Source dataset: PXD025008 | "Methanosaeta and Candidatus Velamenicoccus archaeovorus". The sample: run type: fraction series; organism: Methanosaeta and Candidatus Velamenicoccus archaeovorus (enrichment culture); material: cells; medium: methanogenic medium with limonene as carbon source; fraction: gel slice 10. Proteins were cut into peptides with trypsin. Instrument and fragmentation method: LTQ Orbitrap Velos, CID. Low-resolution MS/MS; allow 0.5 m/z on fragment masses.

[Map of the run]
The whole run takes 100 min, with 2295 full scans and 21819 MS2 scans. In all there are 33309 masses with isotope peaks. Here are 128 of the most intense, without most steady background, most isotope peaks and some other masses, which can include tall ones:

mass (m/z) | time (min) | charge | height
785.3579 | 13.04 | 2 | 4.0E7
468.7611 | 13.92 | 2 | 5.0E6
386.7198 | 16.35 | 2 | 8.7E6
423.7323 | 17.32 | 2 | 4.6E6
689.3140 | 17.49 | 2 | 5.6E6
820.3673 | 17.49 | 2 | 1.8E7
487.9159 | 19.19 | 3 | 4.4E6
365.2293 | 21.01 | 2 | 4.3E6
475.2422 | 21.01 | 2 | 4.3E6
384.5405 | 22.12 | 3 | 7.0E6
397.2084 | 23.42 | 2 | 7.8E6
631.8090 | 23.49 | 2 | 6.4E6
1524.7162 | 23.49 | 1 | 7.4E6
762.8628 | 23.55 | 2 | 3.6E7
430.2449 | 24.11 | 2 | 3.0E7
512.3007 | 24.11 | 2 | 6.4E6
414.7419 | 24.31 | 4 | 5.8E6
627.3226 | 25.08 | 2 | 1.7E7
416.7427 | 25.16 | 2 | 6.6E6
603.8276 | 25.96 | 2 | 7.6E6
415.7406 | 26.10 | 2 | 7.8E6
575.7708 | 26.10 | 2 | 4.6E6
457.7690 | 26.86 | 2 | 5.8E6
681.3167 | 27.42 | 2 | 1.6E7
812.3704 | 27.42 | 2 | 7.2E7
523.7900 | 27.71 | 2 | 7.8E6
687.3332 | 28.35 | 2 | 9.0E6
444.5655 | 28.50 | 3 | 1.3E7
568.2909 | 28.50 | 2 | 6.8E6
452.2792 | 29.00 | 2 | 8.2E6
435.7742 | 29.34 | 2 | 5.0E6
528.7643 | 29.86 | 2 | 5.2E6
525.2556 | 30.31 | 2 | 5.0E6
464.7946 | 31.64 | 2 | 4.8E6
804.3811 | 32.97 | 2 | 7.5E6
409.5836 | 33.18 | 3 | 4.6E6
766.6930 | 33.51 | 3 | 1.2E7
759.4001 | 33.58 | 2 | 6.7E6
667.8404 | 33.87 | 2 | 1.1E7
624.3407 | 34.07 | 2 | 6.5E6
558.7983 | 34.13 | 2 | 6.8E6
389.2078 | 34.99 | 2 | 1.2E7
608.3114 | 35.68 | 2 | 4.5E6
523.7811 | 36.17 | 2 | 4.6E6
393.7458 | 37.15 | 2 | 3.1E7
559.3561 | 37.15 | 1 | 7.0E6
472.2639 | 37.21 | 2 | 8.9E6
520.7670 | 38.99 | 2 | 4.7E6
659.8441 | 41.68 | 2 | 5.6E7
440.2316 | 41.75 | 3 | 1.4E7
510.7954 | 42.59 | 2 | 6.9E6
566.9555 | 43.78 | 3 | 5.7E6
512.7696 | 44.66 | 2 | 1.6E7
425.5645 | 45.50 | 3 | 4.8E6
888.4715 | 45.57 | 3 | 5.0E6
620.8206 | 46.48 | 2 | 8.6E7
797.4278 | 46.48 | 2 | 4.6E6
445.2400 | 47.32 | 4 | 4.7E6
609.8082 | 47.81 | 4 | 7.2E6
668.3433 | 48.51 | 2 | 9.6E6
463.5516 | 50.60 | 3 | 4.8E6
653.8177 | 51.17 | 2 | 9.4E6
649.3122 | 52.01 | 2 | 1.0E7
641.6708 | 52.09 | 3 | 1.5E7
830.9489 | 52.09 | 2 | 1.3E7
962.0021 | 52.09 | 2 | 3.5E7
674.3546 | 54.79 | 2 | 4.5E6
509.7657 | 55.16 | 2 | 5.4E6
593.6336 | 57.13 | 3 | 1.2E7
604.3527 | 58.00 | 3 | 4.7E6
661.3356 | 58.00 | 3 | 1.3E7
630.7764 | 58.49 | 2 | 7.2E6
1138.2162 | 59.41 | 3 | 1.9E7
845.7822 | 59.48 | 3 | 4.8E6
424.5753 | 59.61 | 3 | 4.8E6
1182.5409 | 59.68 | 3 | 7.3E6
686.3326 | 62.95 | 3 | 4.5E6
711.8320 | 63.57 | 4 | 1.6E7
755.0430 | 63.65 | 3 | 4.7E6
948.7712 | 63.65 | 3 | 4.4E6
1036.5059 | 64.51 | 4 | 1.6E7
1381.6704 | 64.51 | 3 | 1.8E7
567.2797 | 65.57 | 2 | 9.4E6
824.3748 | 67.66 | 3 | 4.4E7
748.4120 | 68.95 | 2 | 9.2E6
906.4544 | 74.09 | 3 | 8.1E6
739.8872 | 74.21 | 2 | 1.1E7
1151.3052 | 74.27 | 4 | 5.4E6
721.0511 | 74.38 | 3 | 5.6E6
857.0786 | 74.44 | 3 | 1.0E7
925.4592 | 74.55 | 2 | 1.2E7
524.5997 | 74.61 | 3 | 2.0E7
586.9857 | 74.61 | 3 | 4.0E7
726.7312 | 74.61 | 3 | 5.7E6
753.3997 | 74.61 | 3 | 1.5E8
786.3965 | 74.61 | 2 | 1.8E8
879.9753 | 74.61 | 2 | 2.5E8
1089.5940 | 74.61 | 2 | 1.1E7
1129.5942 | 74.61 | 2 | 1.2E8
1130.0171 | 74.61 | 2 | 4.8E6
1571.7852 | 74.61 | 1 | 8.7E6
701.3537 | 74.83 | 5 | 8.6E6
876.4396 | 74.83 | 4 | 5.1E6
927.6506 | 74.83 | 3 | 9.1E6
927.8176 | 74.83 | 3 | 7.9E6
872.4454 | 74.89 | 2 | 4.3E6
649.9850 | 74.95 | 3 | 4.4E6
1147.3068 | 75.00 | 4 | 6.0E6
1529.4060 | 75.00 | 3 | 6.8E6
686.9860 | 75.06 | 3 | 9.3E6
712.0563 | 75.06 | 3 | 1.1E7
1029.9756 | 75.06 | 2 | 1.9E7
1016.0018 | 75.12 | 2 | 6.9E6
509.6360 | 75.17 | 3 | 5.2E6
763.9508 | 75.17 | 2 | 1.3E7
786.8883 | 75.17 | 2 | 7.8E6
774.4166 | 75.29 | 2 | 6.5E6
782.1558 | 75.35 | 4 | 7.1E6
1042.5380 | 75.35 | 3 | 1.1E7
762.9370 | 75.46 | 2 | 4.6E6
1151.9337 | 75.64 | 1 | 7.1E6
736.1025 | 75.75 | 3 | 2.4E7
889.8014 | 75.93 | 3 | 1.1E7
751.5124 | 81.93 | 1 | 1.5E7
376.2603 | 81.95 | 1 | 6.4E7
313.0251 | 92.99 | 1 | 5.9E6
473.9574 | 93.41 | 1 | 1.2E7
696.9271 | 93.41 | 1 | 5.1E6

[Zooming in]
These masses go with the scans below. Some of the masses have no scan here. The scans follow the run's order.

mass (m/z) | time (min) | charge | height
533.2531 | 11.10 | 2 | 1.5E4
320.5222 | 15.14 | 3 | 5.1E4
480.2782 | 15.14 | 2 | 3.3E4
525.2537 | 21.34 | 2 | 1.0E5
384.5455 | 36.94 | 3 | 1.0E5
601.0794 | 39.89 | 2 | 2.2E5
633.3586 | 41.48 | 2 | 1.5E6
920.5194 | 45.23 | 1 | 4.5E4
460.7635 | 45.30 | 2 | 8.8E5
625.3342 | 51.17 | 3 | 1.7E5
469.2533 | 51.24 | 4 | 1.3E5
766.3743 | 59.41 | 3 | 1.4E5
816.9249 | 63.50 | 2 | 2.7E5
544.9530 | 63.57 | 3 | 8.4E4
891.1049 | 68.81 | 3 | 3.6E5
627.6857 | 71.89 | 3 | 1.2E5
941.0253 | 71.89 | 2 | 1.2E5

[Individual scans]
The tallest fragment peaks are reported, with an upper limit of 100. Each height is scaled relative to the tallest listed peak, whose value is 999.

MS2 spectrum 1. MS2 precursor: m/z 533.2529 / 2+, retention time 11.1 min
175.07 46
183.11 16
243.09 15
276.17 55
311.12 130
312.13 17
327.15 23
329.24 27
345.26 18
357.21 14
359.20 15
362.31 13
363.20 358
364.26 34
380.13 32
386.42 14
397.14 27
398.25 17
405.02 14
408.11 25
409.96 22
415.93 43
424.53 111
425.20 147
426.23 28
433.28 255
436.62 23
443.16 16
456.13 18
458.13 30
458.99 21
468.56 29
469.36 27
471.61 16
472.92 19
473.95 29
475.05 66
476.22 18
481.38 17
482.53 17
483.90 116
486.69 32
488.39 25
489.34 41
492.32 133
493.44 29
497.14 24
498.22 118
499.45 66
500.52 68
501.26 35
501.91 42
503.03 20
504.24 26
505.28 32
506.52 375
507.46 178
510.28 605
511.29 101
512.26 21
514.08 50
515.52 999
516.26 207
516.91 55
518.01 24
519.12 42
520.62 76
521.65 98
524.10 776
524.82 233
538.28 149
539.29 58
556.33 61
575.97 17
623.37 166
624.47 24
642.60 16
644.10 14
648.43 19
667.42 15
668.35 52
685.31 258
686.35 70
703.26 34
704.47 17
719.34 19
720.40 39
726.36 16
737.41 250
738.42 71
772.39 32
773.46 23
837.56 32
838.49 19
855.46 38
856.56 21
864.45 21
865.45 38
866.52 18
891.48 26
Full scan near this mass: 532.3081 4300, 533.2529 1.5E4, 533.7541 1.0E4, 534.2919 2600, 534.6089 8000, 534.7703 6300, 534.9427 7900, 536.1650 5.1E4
Peptide call: EAQNLM(+15.99)STR
Reliability: very strong
What each peak is: precursor-H2O^2+ (524.10), y4 (510.28), y3 (363.20), b6-H2O (685.31), y7^2+ (433.28), y6 (737.41), y5 (623.37), b5-H2O (538.28), b4-H2O (425.20), y4-H2O (492.32), b3-H2O (311.12), y7-H2O^2+ (424.53), y4 M+1 (511.29), y6 M+1 (738.42), b5 (556.33), y2 (276.17), y1 (175.07), y6-NH3 (720.40), y7 (865.45), b6 (703.26), y3 M+1 (364.26), b7-H2O (772.39), y4-H2O M+1 (493.44), b3 (329.24), b8 (891.48), y5 M+1 (624.47), y7 M+1 (866.52)

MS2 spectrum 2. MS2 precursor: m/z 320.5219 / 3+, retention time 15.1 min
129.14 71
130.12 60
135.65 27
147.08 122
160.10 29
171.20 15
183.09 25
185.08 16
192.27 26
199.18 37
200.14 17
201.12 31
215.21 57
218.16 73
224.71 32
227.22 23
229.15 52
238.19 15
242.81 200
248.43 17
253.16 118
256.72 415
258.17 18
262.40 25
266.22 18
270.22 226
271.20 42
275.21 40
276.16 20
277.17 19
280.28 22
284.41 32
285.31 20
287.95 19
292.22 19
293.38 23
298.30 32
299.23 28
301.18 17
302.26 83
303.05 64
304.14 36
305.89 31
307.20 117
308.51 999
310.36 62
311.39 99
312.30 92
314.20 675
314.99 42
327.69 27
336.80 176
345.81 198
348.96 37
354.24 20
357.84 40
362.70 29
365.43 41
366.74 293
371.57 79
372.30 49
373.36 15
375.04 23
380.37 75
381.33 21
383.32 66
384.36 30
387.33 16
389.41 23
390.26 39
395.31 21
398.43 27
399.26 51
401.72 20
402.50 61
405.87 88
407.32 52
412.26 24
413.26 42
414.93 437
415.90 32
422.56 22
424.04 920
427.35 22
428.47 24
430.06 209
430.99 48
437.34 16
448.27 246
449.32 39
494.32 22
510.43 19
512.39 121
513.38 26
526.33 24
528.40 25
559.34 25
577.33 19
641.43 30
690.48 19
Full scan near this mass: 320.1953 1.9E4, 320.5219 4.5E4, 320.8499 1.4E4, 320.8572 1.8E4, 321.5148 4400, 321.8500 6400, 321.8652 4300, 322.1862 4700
Peptide call: IRLEETAK
Reliability: very strong
What each peak is: y7^2+ (424.04), y7-H2O^2+ (414.93), b4^2+ (256.72), y4 (448.27), b2 (270.22), y6^2+ (345.81), y6-H2O^2+ (336.80), y1 (147.08), b4 (512.39), b2-NH3 (253.16), y3-NH3 (302.26), y2 (218.16), b3 (383.32), y4 M+1 (449.32), b5 (641.43), b4 M+1 (513.38), y5 (577.33)

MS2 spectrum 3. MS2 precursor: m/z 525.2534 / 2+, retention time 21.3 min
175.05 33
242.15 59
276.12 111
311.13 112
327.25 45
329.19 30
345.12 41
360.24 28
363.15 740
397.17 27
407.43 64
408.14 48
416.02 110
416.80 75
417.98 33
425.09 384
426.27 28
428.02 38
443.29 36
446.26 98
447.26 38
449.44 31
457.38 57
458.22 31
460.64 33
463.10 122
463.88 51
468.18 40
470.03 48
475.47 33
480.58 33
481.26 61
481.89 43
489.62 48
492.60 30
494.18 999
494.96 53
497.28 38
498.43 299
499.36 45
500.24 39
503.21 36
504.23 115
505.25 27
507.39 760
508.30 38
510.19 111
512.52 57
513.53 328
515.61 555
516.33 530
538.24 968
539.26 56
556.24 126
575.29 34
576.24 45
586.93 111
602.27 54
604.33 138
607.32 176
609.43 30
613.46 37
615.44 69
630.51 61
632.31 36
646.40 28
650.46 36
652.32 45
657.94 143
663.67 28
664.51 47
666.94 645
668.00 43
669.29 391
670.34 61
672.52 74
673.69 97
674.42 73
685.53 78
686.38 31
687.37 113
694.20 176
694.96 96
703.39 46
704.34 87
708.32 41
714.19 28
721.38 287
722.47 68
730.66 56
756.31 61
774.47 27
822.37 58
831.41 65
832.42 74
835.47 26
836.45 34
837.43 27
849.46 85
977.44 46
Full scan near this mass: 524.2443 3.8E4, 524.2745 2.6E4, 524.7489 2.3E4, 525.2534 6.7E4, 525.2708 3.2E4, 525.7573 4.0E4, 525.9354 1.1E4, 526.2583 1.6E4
Compared with scan 1, this peptide measures about 16.00 Da lighter. The peaks in common include that scan's b3, b5, y1, y2 and y3. Moved by the same mass: scan 1's b6 to 687.37, y4 to 494.18, y5 to 607.32, y6 to 721.38, y7 to 849.46.
Peptide call: EAQNLMSTR
Reliability: very strong
What each peak is: y4 (494.18), b5-H2O (538.24), y3 (363.15), precursor-H2O^2+ (516.33), b6-H2O (669.29), y7^2+ or b4-H2O (425.09), y6 (721.38), y5 (607.32), b5 (556.24), b6 (687.37), b3-H2O (311.13), y2 (276.12), y6-NH3 (704.34), y7 (849.46), y7-NH3 (832.42), y6 M+1 (722.47), y7-H2O (831.41), b7-H2O (756.31), y6-H2O (703.39), y3-H2O (345.12), y1 (175.05), b3 (329.19)

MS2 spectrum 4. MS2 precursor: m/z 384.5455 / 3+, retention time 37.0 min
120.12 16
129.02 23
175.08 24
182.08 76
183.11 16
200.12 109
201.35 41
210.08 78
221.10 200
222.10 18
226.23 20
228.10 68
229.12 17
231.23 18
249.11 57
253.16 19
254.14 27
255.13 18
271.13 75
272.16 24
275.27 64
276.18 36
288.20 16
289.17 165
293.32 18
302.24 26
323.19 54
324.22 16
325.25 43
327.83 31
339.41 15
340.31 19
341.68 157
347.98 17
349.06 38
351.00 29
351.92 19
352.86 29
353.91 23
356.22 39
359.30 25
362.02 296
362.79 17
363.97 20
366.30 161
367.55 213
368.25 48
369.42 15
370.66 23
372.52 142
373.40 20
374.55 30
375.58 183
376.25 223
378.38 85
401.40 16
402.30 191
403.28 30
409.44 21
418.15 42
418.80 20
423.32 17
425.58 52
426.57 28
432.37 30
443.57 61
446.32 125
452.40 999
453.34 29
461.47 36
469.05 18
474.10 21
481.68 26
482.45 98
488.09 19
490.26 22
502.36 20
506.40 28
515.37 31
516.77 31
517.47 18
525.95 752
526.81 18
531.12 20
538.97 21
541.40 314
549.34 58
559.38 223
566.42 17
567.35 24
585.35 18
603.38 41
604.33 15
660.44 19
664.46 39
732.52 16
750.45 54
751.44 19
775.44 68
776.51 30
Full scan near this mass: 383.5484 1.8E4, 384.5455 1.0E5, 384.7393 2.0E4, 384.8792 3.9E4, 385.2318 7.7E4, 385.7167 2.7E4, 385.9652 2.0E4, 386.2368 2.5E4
Peptide call: TFKPEFLNR
Reliability: very strong
What each peak is: y7^2+ (452.40), y8^2+ (525.95), a2 (221.10), y3 (402.30), b6^2+ (375.58), y2 (289.17), y6 (775.44), y4 (549.34), b2 (249.11), b6 (750.45), b5 (603.38), y6 M+1 (776.51), y3 M+1 (403.28), y1 (175.08), b6 M+1 (751.44), b5 M+1 (604.33)

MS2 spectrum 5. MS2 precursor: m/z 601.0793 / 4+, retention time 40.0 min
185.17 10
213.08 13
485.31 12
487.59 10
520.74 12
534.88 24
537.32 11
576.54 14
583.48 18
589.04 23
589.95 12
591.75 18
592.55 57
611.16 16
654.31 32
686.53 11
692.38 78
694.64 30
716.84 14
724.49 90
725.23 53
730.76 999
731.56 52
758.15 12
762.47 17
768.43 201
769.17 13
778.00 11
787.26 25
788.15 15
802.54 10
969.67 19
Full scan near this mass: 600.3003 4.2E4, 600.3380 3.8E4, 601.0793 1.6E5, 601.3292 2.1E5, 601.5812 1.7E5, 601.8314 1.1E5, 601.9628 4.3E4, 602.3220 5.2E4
Peptide call: VLDNGTVQKPEVKEGDVVLYAK
Reliability: moderate
What each peak is: y20^3+ (730.76), y21^3+ (768.43), y6 (692.38), y18^3+ (654.31)

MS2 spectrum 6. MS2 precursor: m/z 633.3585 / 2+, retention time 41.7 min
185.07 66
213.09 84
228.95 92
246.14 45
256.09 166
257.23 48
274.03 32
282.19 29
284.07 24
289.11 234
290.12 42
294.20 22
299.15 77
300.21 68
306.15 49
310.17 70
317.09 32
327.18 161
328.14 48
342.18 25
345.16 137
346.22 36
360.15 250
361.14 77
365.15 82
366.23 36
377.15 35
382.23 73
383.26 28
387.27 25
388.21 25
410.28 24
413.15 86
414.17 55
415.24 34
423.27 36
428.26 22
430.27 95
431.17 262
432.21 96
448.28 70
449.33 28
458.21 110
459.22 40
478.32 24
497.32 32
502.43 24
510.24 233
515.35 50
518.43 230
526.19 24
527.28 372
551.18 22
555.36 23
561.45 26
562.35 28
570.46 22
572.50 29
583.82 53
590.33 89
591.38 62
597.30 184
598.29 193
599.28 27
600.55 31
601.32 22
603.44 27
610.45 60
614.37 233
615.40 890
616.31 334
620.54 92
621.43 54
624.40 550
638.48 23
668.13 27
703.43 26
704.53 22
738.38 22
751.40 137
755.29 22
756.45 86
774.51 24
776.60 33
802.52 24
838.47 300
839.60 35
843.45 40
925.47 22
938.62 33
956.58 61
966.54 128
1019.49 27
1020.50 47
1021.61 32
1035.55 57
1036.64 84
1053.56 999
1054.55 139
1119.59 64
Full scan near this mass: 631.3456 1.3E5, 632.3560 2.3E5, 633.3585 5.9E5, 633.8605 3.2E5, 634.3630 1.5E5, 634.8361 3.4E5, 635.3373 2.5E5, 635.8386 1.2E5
Peptide call: VISQSLQSLYK
Reliability: very strong
What each peak is: y9 (1053.56), precursor-H2O^2+ (624.40), y9^2+ (527.28), y7 (838.47), y4 (510.24), y9-H2O^2+ (518.43), y9 M+1 (1054.55), y6 (751.40), y8 (966.54), b7 (756.45), b2 (213.09), y2 (310.17), b3 (300.21), a2 (185.07), b10 (1119.59), b9 (956.58), b6-H2O (610.45), y9-H2O (1035.55), b5 (515.35), b8 (843.45), y3 (423.27), y7 M+1 (839.60), b9-H2O (938.62), b5-H2O (497.32), b3-H2O (282.19), b4-H2O (410.28), b4 (428.26), b7-H2O (738.38)

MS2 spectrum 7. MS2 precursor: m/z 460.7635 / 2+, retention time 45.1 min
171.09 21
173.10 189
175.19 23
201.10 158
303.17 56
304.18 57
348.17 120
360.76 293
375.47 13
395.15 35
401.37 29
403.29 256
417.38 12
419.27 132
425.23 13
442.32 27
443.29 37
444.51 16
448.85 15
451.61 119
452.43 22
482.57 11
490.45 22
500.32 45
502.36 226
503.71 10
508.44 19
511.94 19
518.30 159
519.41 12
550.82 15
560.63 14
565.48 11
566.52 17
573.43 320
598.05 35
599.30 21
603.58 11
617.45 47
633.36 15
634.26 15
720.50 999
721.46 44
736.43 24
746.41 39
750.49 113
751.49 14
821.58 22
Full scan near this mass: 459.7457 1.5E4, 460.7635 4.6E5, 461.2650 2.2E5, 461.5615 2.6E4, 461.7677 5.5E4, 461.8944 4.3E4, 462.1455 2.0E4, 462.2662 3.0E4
Peptide call: SLFAVVER
Reliability: very strong
What each peak is: y6 (720.50), y5 (573.43), y6^2+ (360.76), y3 (403.29), y4 (502.36), a2 (173.10), b5 (518.30), b2 (201.10), b4 (419.27), b3 (348.17), precursor-H2O^2+ (451.61), y2 (304.18), b6 (617.45), b5-H2O (500.32), y6 M+1 (721.46), b7 (746.41), b4-H2O (401.37), y1 (175.19), a5 (490.45), b5 M+1 (519.41)

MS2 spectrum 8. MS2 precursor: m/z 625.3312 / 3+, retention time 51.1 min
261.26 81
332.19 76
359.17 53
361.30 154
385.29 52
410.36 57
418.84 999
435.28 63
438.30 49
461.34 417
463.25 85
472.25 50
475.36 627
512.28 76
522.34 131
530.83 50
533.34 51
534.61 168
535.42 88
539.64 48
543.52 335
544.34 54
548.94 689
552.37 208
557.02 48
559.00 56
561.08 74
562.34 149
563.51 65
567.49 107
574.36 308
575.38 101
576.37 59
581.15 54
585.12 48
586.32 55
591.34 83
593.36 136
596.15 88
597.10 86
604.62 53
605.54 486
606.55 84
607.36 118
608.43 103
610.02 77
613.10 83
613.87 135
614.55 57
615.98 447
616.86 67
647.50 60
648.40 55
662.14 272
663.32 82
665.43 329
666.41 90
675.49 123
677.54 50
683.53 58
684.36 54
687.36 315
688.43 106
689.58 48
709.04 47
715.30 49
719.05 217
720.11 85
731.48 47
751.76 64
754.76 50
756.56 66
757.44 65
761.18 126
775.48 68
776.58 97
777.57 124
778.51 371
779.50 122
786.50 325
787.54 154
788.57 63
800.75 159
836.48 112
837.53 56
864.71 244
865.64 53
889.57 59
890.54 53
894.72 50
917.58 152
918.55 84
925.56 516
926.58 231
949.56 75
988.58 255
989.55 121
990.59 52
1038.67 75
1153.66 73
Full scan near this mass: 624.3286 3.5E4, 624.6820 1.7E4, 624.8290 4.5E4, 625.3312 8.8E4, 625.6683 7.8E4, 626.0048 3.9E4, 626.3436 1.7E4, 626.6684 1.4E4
Peptide call: RLDHAQDIFLLNYQK
Reliability: strong
What each peak is: b7^2+ (418.84), b9^2+ (548.94), b8^2+ (475.36), y7 (925.56), b10^2+ (605.54), y6 (778.51), y5 (665.43), b11^2+ (662.14), b14^2+ (864.71), y7 M+1 (926.58), b12^2+ (719.05), y4 (552.37), b13^2+ (800.75), b6^2+ (361.30), b5 (593.36), b4 (522.34), y6 M+1 (779.50), b7 (836.48), y5 M+1 (666.41), y7^2+ (463.25), y8 (1038.67), b8 (949.56), y9 (1153.66), b7 M+1 (837.53), b3 (385.29), y3 (438.30)

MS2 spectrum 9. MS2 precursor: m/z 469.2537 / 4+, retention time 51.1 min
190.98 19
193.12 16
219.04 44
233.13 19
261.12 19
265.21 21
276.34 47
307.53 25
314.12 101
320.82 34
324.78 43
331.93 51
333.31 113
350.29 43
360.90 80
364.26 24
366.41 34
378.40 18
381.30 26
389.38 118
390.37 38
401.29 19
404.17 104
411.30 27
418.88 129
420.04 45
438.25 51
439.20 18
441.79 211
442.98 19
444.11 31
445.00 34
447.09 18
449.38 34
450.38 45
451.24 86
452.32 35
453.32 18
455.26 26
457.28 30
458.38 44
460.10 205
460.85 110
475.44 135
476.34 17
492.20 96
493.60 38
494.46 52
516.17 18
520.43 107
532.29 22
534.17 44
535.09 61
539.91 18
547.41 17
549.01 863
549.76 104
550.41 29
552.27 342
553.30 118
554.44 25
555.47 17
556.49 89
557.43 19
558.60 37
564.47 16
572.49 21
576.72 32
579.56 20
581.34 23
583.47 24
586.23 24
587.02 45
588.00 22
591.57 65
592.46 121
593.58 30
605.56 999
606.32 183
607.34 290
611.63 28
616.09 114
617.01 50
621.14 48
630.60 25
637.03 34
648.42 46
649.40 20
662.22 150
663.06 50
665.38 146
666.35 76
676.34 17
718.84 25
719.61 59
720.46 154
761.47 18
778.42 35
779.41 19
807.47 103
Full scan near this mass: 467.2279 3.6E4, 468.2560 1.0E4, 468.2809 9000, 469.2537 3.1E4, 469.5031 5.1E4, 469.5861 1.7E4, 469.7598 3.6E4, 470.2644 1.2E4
Same neutral mass as scan 8, in a different charge state and at about the same time. Recurring here: that scan's b8^2+, b9^2+, b10^2+, b11^2+, y3, y4, y5 and y6.
Peptide call: RLDHAQDIFLLNYQK
Reliability: very strong
What each peak is: b10^2+ (605.56), b9^2+ (549.01), y4 (552.27), b11^3+ (441.79), b11^2+ (662.22), y5 (665.38), b8^2+ (475.44), b7^2+ (418.88), y4 M+1 (553.30), y5^2+ (333.31), b10^3+ (404.17), y5 M+1 (666.35), y3 (438.25), y6 (778.42), y6 M+1 (779.41), y3 M+1 (439.20)

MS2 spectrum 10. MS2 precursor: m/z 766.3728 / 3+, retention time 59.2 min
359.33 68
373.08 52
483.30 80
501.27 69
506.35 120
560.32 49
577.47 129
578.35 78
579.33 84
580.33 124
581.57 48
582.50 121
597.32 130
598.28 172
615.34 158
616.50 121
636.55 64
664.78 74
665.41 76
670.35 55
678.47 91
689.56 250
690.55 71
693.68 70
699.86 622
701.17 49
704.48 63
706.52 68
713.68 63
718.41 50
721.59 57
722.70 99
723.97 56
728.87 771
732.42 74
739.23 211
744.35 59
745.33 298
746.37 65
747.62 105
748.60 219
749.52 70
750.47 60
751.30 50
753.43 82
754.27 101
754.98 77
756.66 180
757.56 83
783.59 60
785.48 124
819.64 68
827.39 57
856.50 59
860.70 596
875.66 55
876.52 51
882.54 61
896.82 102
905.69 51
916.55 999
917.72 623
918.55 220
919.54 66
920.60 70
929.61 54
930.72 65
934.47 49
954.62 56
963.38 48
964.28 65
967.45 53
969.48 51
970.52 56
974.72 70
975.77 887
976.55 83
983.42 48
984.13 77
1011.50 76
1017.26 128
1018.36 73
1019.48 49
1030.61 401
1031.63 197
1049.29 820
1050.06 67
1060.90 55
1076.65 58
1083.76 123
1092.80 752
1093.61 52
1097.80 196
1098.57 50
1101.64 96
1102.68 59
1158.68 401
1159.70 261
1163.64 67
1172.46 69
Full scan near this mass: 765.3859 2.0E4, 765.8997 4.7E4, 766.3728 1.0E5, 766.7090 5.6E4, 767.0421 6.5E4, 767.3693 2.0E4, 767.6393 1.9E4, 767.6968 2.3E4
Peptide call: ISM(+15.99)DDWGVTLSGYAPIKDAGGK
Reliability: strong
What each peak is: y19^2+ (975.77), y20^2+ (1049.29), y21^3+ (728.87), y21^2+ (1092.80), y20^3+ (699.86), y17^2+ (860.70), y14^2+ (689.56), y15^2+ (739.23), y8 (785.48), y12^2+ (582.50), y12 (1163.64), y9 (856.50), y11 (1076.65)

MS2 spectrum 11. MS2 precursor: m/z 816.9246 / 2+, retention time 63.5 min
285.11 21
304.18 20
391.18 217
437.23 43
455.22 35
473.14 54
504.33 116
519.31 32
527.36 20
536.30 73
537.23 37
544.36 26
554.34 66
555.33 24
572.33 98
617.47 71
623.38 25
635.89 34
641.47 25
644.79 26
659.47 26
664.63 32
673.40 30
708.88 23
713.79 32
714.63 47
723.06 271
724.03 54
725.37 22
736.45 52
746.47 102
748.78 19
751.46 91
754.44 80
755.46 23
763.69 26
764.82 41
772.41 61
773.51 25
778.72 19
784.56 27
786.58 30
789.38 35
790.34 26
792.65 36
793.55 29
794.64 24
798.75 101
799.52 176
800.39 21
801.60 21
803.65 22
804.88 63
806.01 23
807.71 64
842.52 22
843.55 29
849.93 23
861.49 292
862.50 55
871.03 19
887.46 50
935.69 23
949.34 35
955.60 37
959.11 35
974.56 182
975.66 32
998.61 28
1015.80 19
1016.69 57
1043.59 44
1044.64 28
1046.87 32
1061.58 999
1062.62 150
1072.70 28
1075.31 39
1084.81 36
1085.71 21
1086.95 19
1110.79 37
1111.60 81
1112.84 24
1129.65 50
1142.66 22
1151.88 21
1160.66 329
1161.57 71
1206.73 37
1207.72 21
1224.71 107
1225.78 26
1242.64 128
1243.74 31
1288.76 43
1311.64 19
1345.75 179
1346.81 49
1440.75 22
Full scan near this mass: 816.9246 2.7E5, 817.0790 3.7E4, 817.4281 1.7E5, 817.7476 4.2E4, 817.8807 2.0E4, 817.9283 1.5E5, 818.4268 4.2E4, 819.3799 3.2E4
Peptide call: STVGQVSLDELLSER
Reliability: very strong
What each peak is: y9 (1061.58), y10 (1160.66), y7 (861.49), y13^2+ (723.06), y3 (391.18), y8 (974.56), y12 (1345.75), y9 M+1 (1062.62), b12 (1242.64), y4 (504.33), b12-H2O (1224.71), y6 (746.47), b6 (572.33), b11-H2O (1111.60), b8-H2O (754.44), y5 (617.47), y10 M+1 (1161.57), b6-H2O (554.34), b8 (772.41), y7 M+1 (862.50), b11 (1129.65), b9 (887.46), y12 M+1 (1346.81), y9-H2O (1043.59), y11 (1288.76), b5-H2O (455.22), y8 M+1 (975.66), b12 M+1 (1243.74), y12^2+ (673.40), y7-H2O (843.55), b10-H2O (998.61), a6 (544.36), b7 (659.47), b14-H2O (1440.75), y10-H2O (1142.66), y2 (304.18), b13-H2O (1311.64)

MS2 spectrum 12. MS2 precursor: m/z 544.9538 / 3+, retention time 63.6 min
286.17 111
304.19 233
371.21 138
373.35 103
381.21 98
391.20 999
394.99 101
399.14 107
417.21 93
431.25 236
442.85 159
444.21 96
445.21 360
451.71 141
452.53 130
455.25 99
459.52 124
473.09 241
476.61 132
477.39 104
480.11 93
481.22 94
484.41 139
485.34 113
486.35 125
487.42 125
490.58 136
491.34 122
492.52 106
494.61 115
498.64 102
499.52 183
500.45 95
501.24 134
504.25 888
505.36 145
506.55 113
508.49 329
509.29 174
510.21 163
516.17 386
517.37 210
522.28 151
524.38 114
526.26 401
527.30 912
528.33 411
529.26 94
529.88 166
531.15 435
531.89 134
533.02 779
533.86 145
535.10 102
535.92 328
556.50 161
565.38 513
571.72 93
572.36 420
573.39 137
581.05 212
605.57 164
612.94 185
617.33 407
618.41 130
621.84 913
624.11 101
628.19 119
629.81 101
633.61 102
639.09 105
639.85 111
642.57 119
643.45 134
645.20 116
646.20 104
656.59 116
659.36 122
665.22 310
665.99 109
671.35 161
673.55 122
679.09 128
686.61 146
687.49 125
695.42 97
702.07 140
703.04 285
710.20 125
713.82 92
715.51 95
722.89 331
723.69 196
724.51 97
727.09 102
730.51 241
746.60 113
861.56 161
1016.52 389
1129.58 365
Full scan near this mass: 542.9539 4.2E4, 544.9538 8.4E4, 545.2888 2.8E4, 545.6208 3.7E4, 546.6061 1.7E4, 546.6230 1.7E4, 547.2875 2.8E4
Same neutral mass as scan 11, in a different charge state and at about the same time. Shared peaks include scan 11's b7, b11, y2, y3, y4, y5, y12^2+ and y13^2+.
Peptide call: STVGQVSLDELLSER
Reliability: very strong
What each peak is: y3 (391.20), b12^2+ (621.84), y4 (504.25), b11^2+ (565.38), y9^2+ (531.15), b6 (572.36), y5 (617.33), b10 (1016.52), b11 (1129.58), y13^2+ (722.89), b13^2+ (665.22), y7^2+ (431.25), y2 (304.19), y10^2+ (581.05), y4 M+1 (505.36), b6 M+1 (573.39), y5 M+1 (618.41), y12^2+ (673.55), b7 (659.36), y2-H2O (286.17), b5-H2O (455.25), b9^2+ (444.21)

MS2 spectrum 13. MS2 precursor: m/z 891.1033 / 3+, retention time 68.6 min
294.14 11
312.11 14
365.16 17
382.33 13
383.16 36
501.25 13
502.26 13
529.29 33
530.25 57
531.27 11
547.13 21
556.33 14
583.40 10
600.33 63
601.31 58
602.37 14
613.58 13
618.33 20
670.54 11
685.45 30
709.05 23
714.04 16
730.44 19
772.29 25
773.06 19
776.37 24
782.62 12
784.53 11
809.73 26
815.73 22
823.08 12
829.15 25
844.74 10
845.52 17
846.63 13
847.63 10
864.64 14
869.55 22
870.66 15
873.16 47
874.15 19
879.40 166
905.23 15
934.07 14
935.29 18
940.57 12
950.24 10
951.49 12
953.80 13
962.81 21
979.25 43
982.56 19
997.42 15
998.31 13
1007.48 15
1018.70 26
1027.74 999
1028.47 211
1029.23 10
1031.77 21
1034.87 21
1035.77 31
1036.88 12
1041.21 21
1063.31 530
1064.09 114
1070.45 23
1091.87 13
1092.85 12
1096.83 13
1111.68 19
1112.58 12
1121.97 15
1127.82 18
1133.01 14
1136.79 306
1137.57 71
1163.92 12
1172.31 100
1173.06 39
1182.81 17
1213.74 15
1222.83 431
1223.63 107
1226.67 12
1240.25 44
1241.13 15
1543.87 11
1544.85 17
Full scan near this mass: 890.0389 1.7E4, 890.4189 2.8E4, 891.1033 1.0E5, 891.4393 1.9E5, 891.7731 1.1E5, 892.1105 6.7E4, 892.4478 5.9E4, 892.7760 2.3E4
Peptide call: QVTAFAPGDGAIGFIDEHDEVLVDR
Reliability: very strong
What each peak is: y19^2+ (1027.74), y20^2+ (1063.31), y23^2+ (1222.83), y21^2+ (1136.79), y22^2+ (1172.31), b6-H2O (600.33), b5-NH3 (530.25), b24-H2O^2+ (1240.25), y18^2+ (979.25), b4-NH3 (383.16), b5-H2O (529.29), y19^3+ (685.45), y19-H2O^2+ (1018.70), y14^2+ (829.15), y20^3+ (709.05), b9-H2O (869.55), y23^3+ (815.73), b9-H2O M+1 (870.66), b5-NH3 M+1 (531.27)

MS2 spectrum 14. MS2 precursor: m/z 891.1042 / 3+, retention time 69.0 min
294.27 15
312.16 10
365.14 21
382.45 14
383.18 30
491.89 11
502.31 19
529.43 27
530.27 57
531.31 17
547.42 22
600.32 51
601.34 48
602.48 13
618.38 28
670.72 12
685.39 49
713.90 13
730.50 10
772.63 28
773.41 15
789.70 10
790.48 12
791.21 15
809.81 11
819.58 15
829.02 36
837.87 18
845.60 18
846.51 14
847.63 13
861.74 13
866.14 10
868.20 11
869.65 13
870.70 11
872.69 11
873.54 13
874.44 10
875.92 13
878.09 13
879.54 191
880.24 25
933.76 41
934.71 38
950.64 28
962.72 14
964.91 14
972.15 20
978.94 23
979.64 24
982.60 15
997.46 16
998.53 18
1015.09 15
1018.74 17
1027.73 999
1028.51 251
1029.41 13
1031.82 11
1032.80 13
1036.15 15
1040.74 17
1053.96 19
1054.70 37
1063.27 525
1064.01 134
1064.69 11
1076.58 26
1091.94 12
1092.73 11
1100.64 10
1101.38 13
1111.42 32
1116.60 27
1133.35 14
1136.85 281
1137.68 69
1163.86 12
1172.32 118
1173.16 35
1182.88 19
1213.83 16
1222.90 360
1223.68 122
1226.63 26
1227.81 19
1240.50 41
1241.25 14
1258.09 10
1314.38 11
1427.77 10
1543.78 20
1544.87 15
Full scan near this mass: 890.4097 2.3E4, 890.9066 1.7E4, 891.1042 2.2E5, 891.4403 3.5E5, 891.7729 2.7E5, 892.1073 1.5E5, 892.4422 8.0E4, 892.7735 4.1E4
Same precursor as scan 13 and at about the same time. Recurring here: scan 13's y14^2+, y18^2+, y19^2+, y20^2+, y21^2+, y22^2+ and y23^2+.
Peptide call: QVTAFAPGDGAIGFIDEHDEVLVDR
Reliability: very strong
What each peak is: y19^2+ (1027.73), y20^2+ (1063.27), y23^2+ (1222.90), y21^2+ (1136.85), y22^2+ (1172.32), b5-NH3 (530.27), b6-H2O (600.32), y14^2+ (829.02), b4-NH3 (383.18), b6 (618.38), y17^2+ (950.64), b5-H2O (529.43), b21-H2O^2+ (1076.58), y10 (1226.63), y18^2+ (978.94), b5 (547.42), y13 (1543.78), y10 M+1 (1227.81), b5-NH3 M+1 (531.31), y13 M+1 (1544.87)

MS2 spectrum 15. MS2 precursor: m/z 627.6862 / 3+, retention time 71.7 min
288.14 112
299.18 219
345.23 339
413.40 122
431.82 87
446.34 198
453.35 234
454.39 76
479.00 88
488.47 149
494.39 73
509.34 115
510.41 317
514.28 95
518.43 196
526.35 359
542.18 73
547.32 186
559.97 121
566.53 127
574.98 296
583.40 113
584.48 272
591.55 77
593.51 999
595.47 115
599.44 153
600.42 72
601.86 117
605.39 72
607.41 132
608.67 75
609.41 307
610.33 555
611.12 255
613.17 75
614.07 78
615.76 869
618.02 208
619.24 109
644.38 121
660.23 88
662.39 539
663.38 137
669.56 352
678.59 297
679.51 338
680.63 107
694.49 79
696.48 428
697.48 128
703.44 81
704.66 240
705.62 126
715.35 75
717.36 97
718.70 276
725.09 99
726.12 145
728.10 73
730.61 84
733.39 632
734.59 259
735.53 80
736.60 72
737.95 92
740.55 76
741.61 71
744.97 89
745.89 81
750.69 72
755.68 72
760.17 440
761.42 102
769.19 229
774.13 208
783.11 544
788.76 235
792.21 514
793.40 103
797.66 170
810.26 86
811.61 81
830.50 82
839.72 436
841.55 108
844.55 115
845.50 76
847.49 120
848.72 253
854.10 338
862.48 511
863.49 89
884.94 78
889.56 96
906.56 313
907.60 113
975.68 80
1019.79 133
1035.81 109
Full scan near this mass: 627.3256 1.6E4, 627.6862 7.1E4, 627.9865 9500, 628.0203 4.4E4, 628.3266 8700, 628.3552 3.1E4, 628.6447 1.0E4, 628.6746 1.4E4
Peptide call: NAINIGLPLIEADTTGIR
Reliability: very strong
What each peak is: y11^2+ (593.51), y7 (733.39), b12^2+ (610.33), y6 (662.39), y15^2+ (792.21), y8 (862.48), b15-H2O^2+ (760.17), b7 (696.48), b5 (526.35), y3 (345.23), b17^2+ (854.10), b10^2+ (510.41), b9 (906.56), y13^2+ (678.59), b11^2+ (574.98), b14^2+ (718.70), y7 M+1 (734.59), y16^2+ (848.72), b15^2+ (769.19), b3 (299.18), y4 (446.34), y5 (547.32), b16^2+ (797.66), y9^2+ (488.47), y6 M+1 (663.38), b7 M+1 (697.48), y6-H2O (644.38), b5-NH3 (509.34), b6 (583.40), b9 M+1 (907.60), y8 M+1 (863.49), y7-H2O (715.35)

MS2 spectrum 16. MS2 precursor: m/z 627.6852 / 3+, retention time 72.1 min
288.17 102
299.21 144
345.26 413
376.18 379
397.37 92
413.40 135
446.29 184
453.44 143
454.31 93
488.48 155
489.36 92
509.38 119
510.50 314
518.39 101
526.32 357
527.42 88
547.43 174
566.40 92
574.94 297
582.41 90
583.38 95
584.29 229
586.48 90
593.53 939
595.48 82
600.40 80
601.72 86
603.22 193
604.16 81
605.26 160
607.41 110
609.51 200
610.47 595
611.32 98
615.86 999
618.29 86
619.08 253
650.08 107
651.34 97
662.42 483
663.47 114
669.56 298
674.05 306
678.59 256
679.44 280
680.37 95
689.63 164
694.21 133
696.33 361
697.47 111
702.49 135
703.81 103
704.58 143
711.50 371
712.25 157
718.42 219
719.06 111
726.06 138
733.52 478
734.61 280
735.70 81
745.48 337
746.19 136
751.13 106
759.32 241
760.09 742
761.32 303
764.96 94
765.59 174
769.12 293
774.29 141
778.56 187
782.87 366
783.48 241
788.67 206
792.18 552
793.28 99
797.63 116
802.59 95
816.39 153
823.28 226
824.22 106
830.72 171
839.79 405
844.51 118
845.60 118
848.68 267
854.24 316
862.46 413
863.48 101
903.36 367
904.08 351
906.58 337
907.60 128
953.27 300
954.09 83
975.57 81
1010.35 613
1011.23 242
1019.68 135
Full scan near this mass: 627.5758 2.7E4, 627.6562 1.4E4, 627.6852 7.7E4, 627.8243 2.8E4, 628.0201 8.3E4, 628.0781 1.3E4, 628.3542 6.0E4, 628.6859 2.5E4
The same precursor as scan 15 and at about the same time. Shared peaks include that scan's y6, y7, y8, y9^2+, y11^2+, y13^2+, y15^2+ and y16^2+.
Peptide call: NAINIGLPLIEADTTGIR
Reliability: very strong
What each peak is: y11^2+ (593.53), b15-H2O^2+ (760.09), b12^2+ (610.47), y15^2+ (792.18), y6 (662.42), y7 (733.52), y3 (345.26), y8 (862.46), b7 (696.33), b5 (526.32), b9 (906.58), b17^2+ (854.24), b10^2+ (510.50), b11^2+ (574.94), b15^2+ (769.12), y7 M+1 (734.61), b7-NH3 (679.44), y16^2+ (848.68), y13^2+ (678.59), b14^2+ (718.42), y4 (446.29), y5 (547.43), y9^2+ (488.48), b3 (299.21), b10 (1019.68), b9 M+1 (907.60), b16^2+ (797.63), y6 M+1 (663.47), b7 M+1 (697.47), y12^2+ (650.08), y2 (288.17), y8 M+1 (863.48), b6 (583.38), b7-NH3 M+1 (680.37), b5 M+1 (527.42), y9 (975.57)

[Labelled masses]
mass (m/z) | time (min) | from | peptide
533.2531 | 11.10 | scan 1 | EAQNLM(+15.99)STR
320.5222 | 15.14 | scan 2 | IRLEETAK
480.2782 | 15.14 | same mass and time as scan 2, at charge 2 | IRLEETAK
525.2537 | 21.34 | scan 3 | EAQNLMSTR
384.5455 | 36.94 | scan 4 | TFKPEFLNR
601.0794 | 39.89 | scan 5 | VLDNGTVQKPEVKEGDVVLYAK (uncertain)
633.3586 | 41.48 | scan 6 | VISQSLQSLYK
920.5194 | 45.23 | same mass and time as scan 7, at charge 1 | SLFAVVER
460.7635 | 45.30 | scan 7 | SLFAVVER
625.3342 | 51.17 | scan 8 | RLDHAQDIFLLNYQK
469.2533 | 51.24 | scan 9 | RLDHAQDIFLLNYQK
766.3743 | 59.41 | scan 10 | ISM(+15.99)DDWGVTLSGYAPIKDAGGK
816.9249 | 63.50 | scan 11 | STVGQVSLDELLSER
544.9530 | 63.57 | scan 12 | STVGQVSLDELLSER
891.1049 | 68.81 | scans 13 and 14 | QVTAFAPGDGAIGFIDEHDEVLVDR
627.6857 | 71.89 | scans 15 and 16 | NAINIGLPLIEADTTGIR
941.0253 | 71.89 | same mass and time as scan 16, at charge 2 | NAINIGLPLIEADTTGIR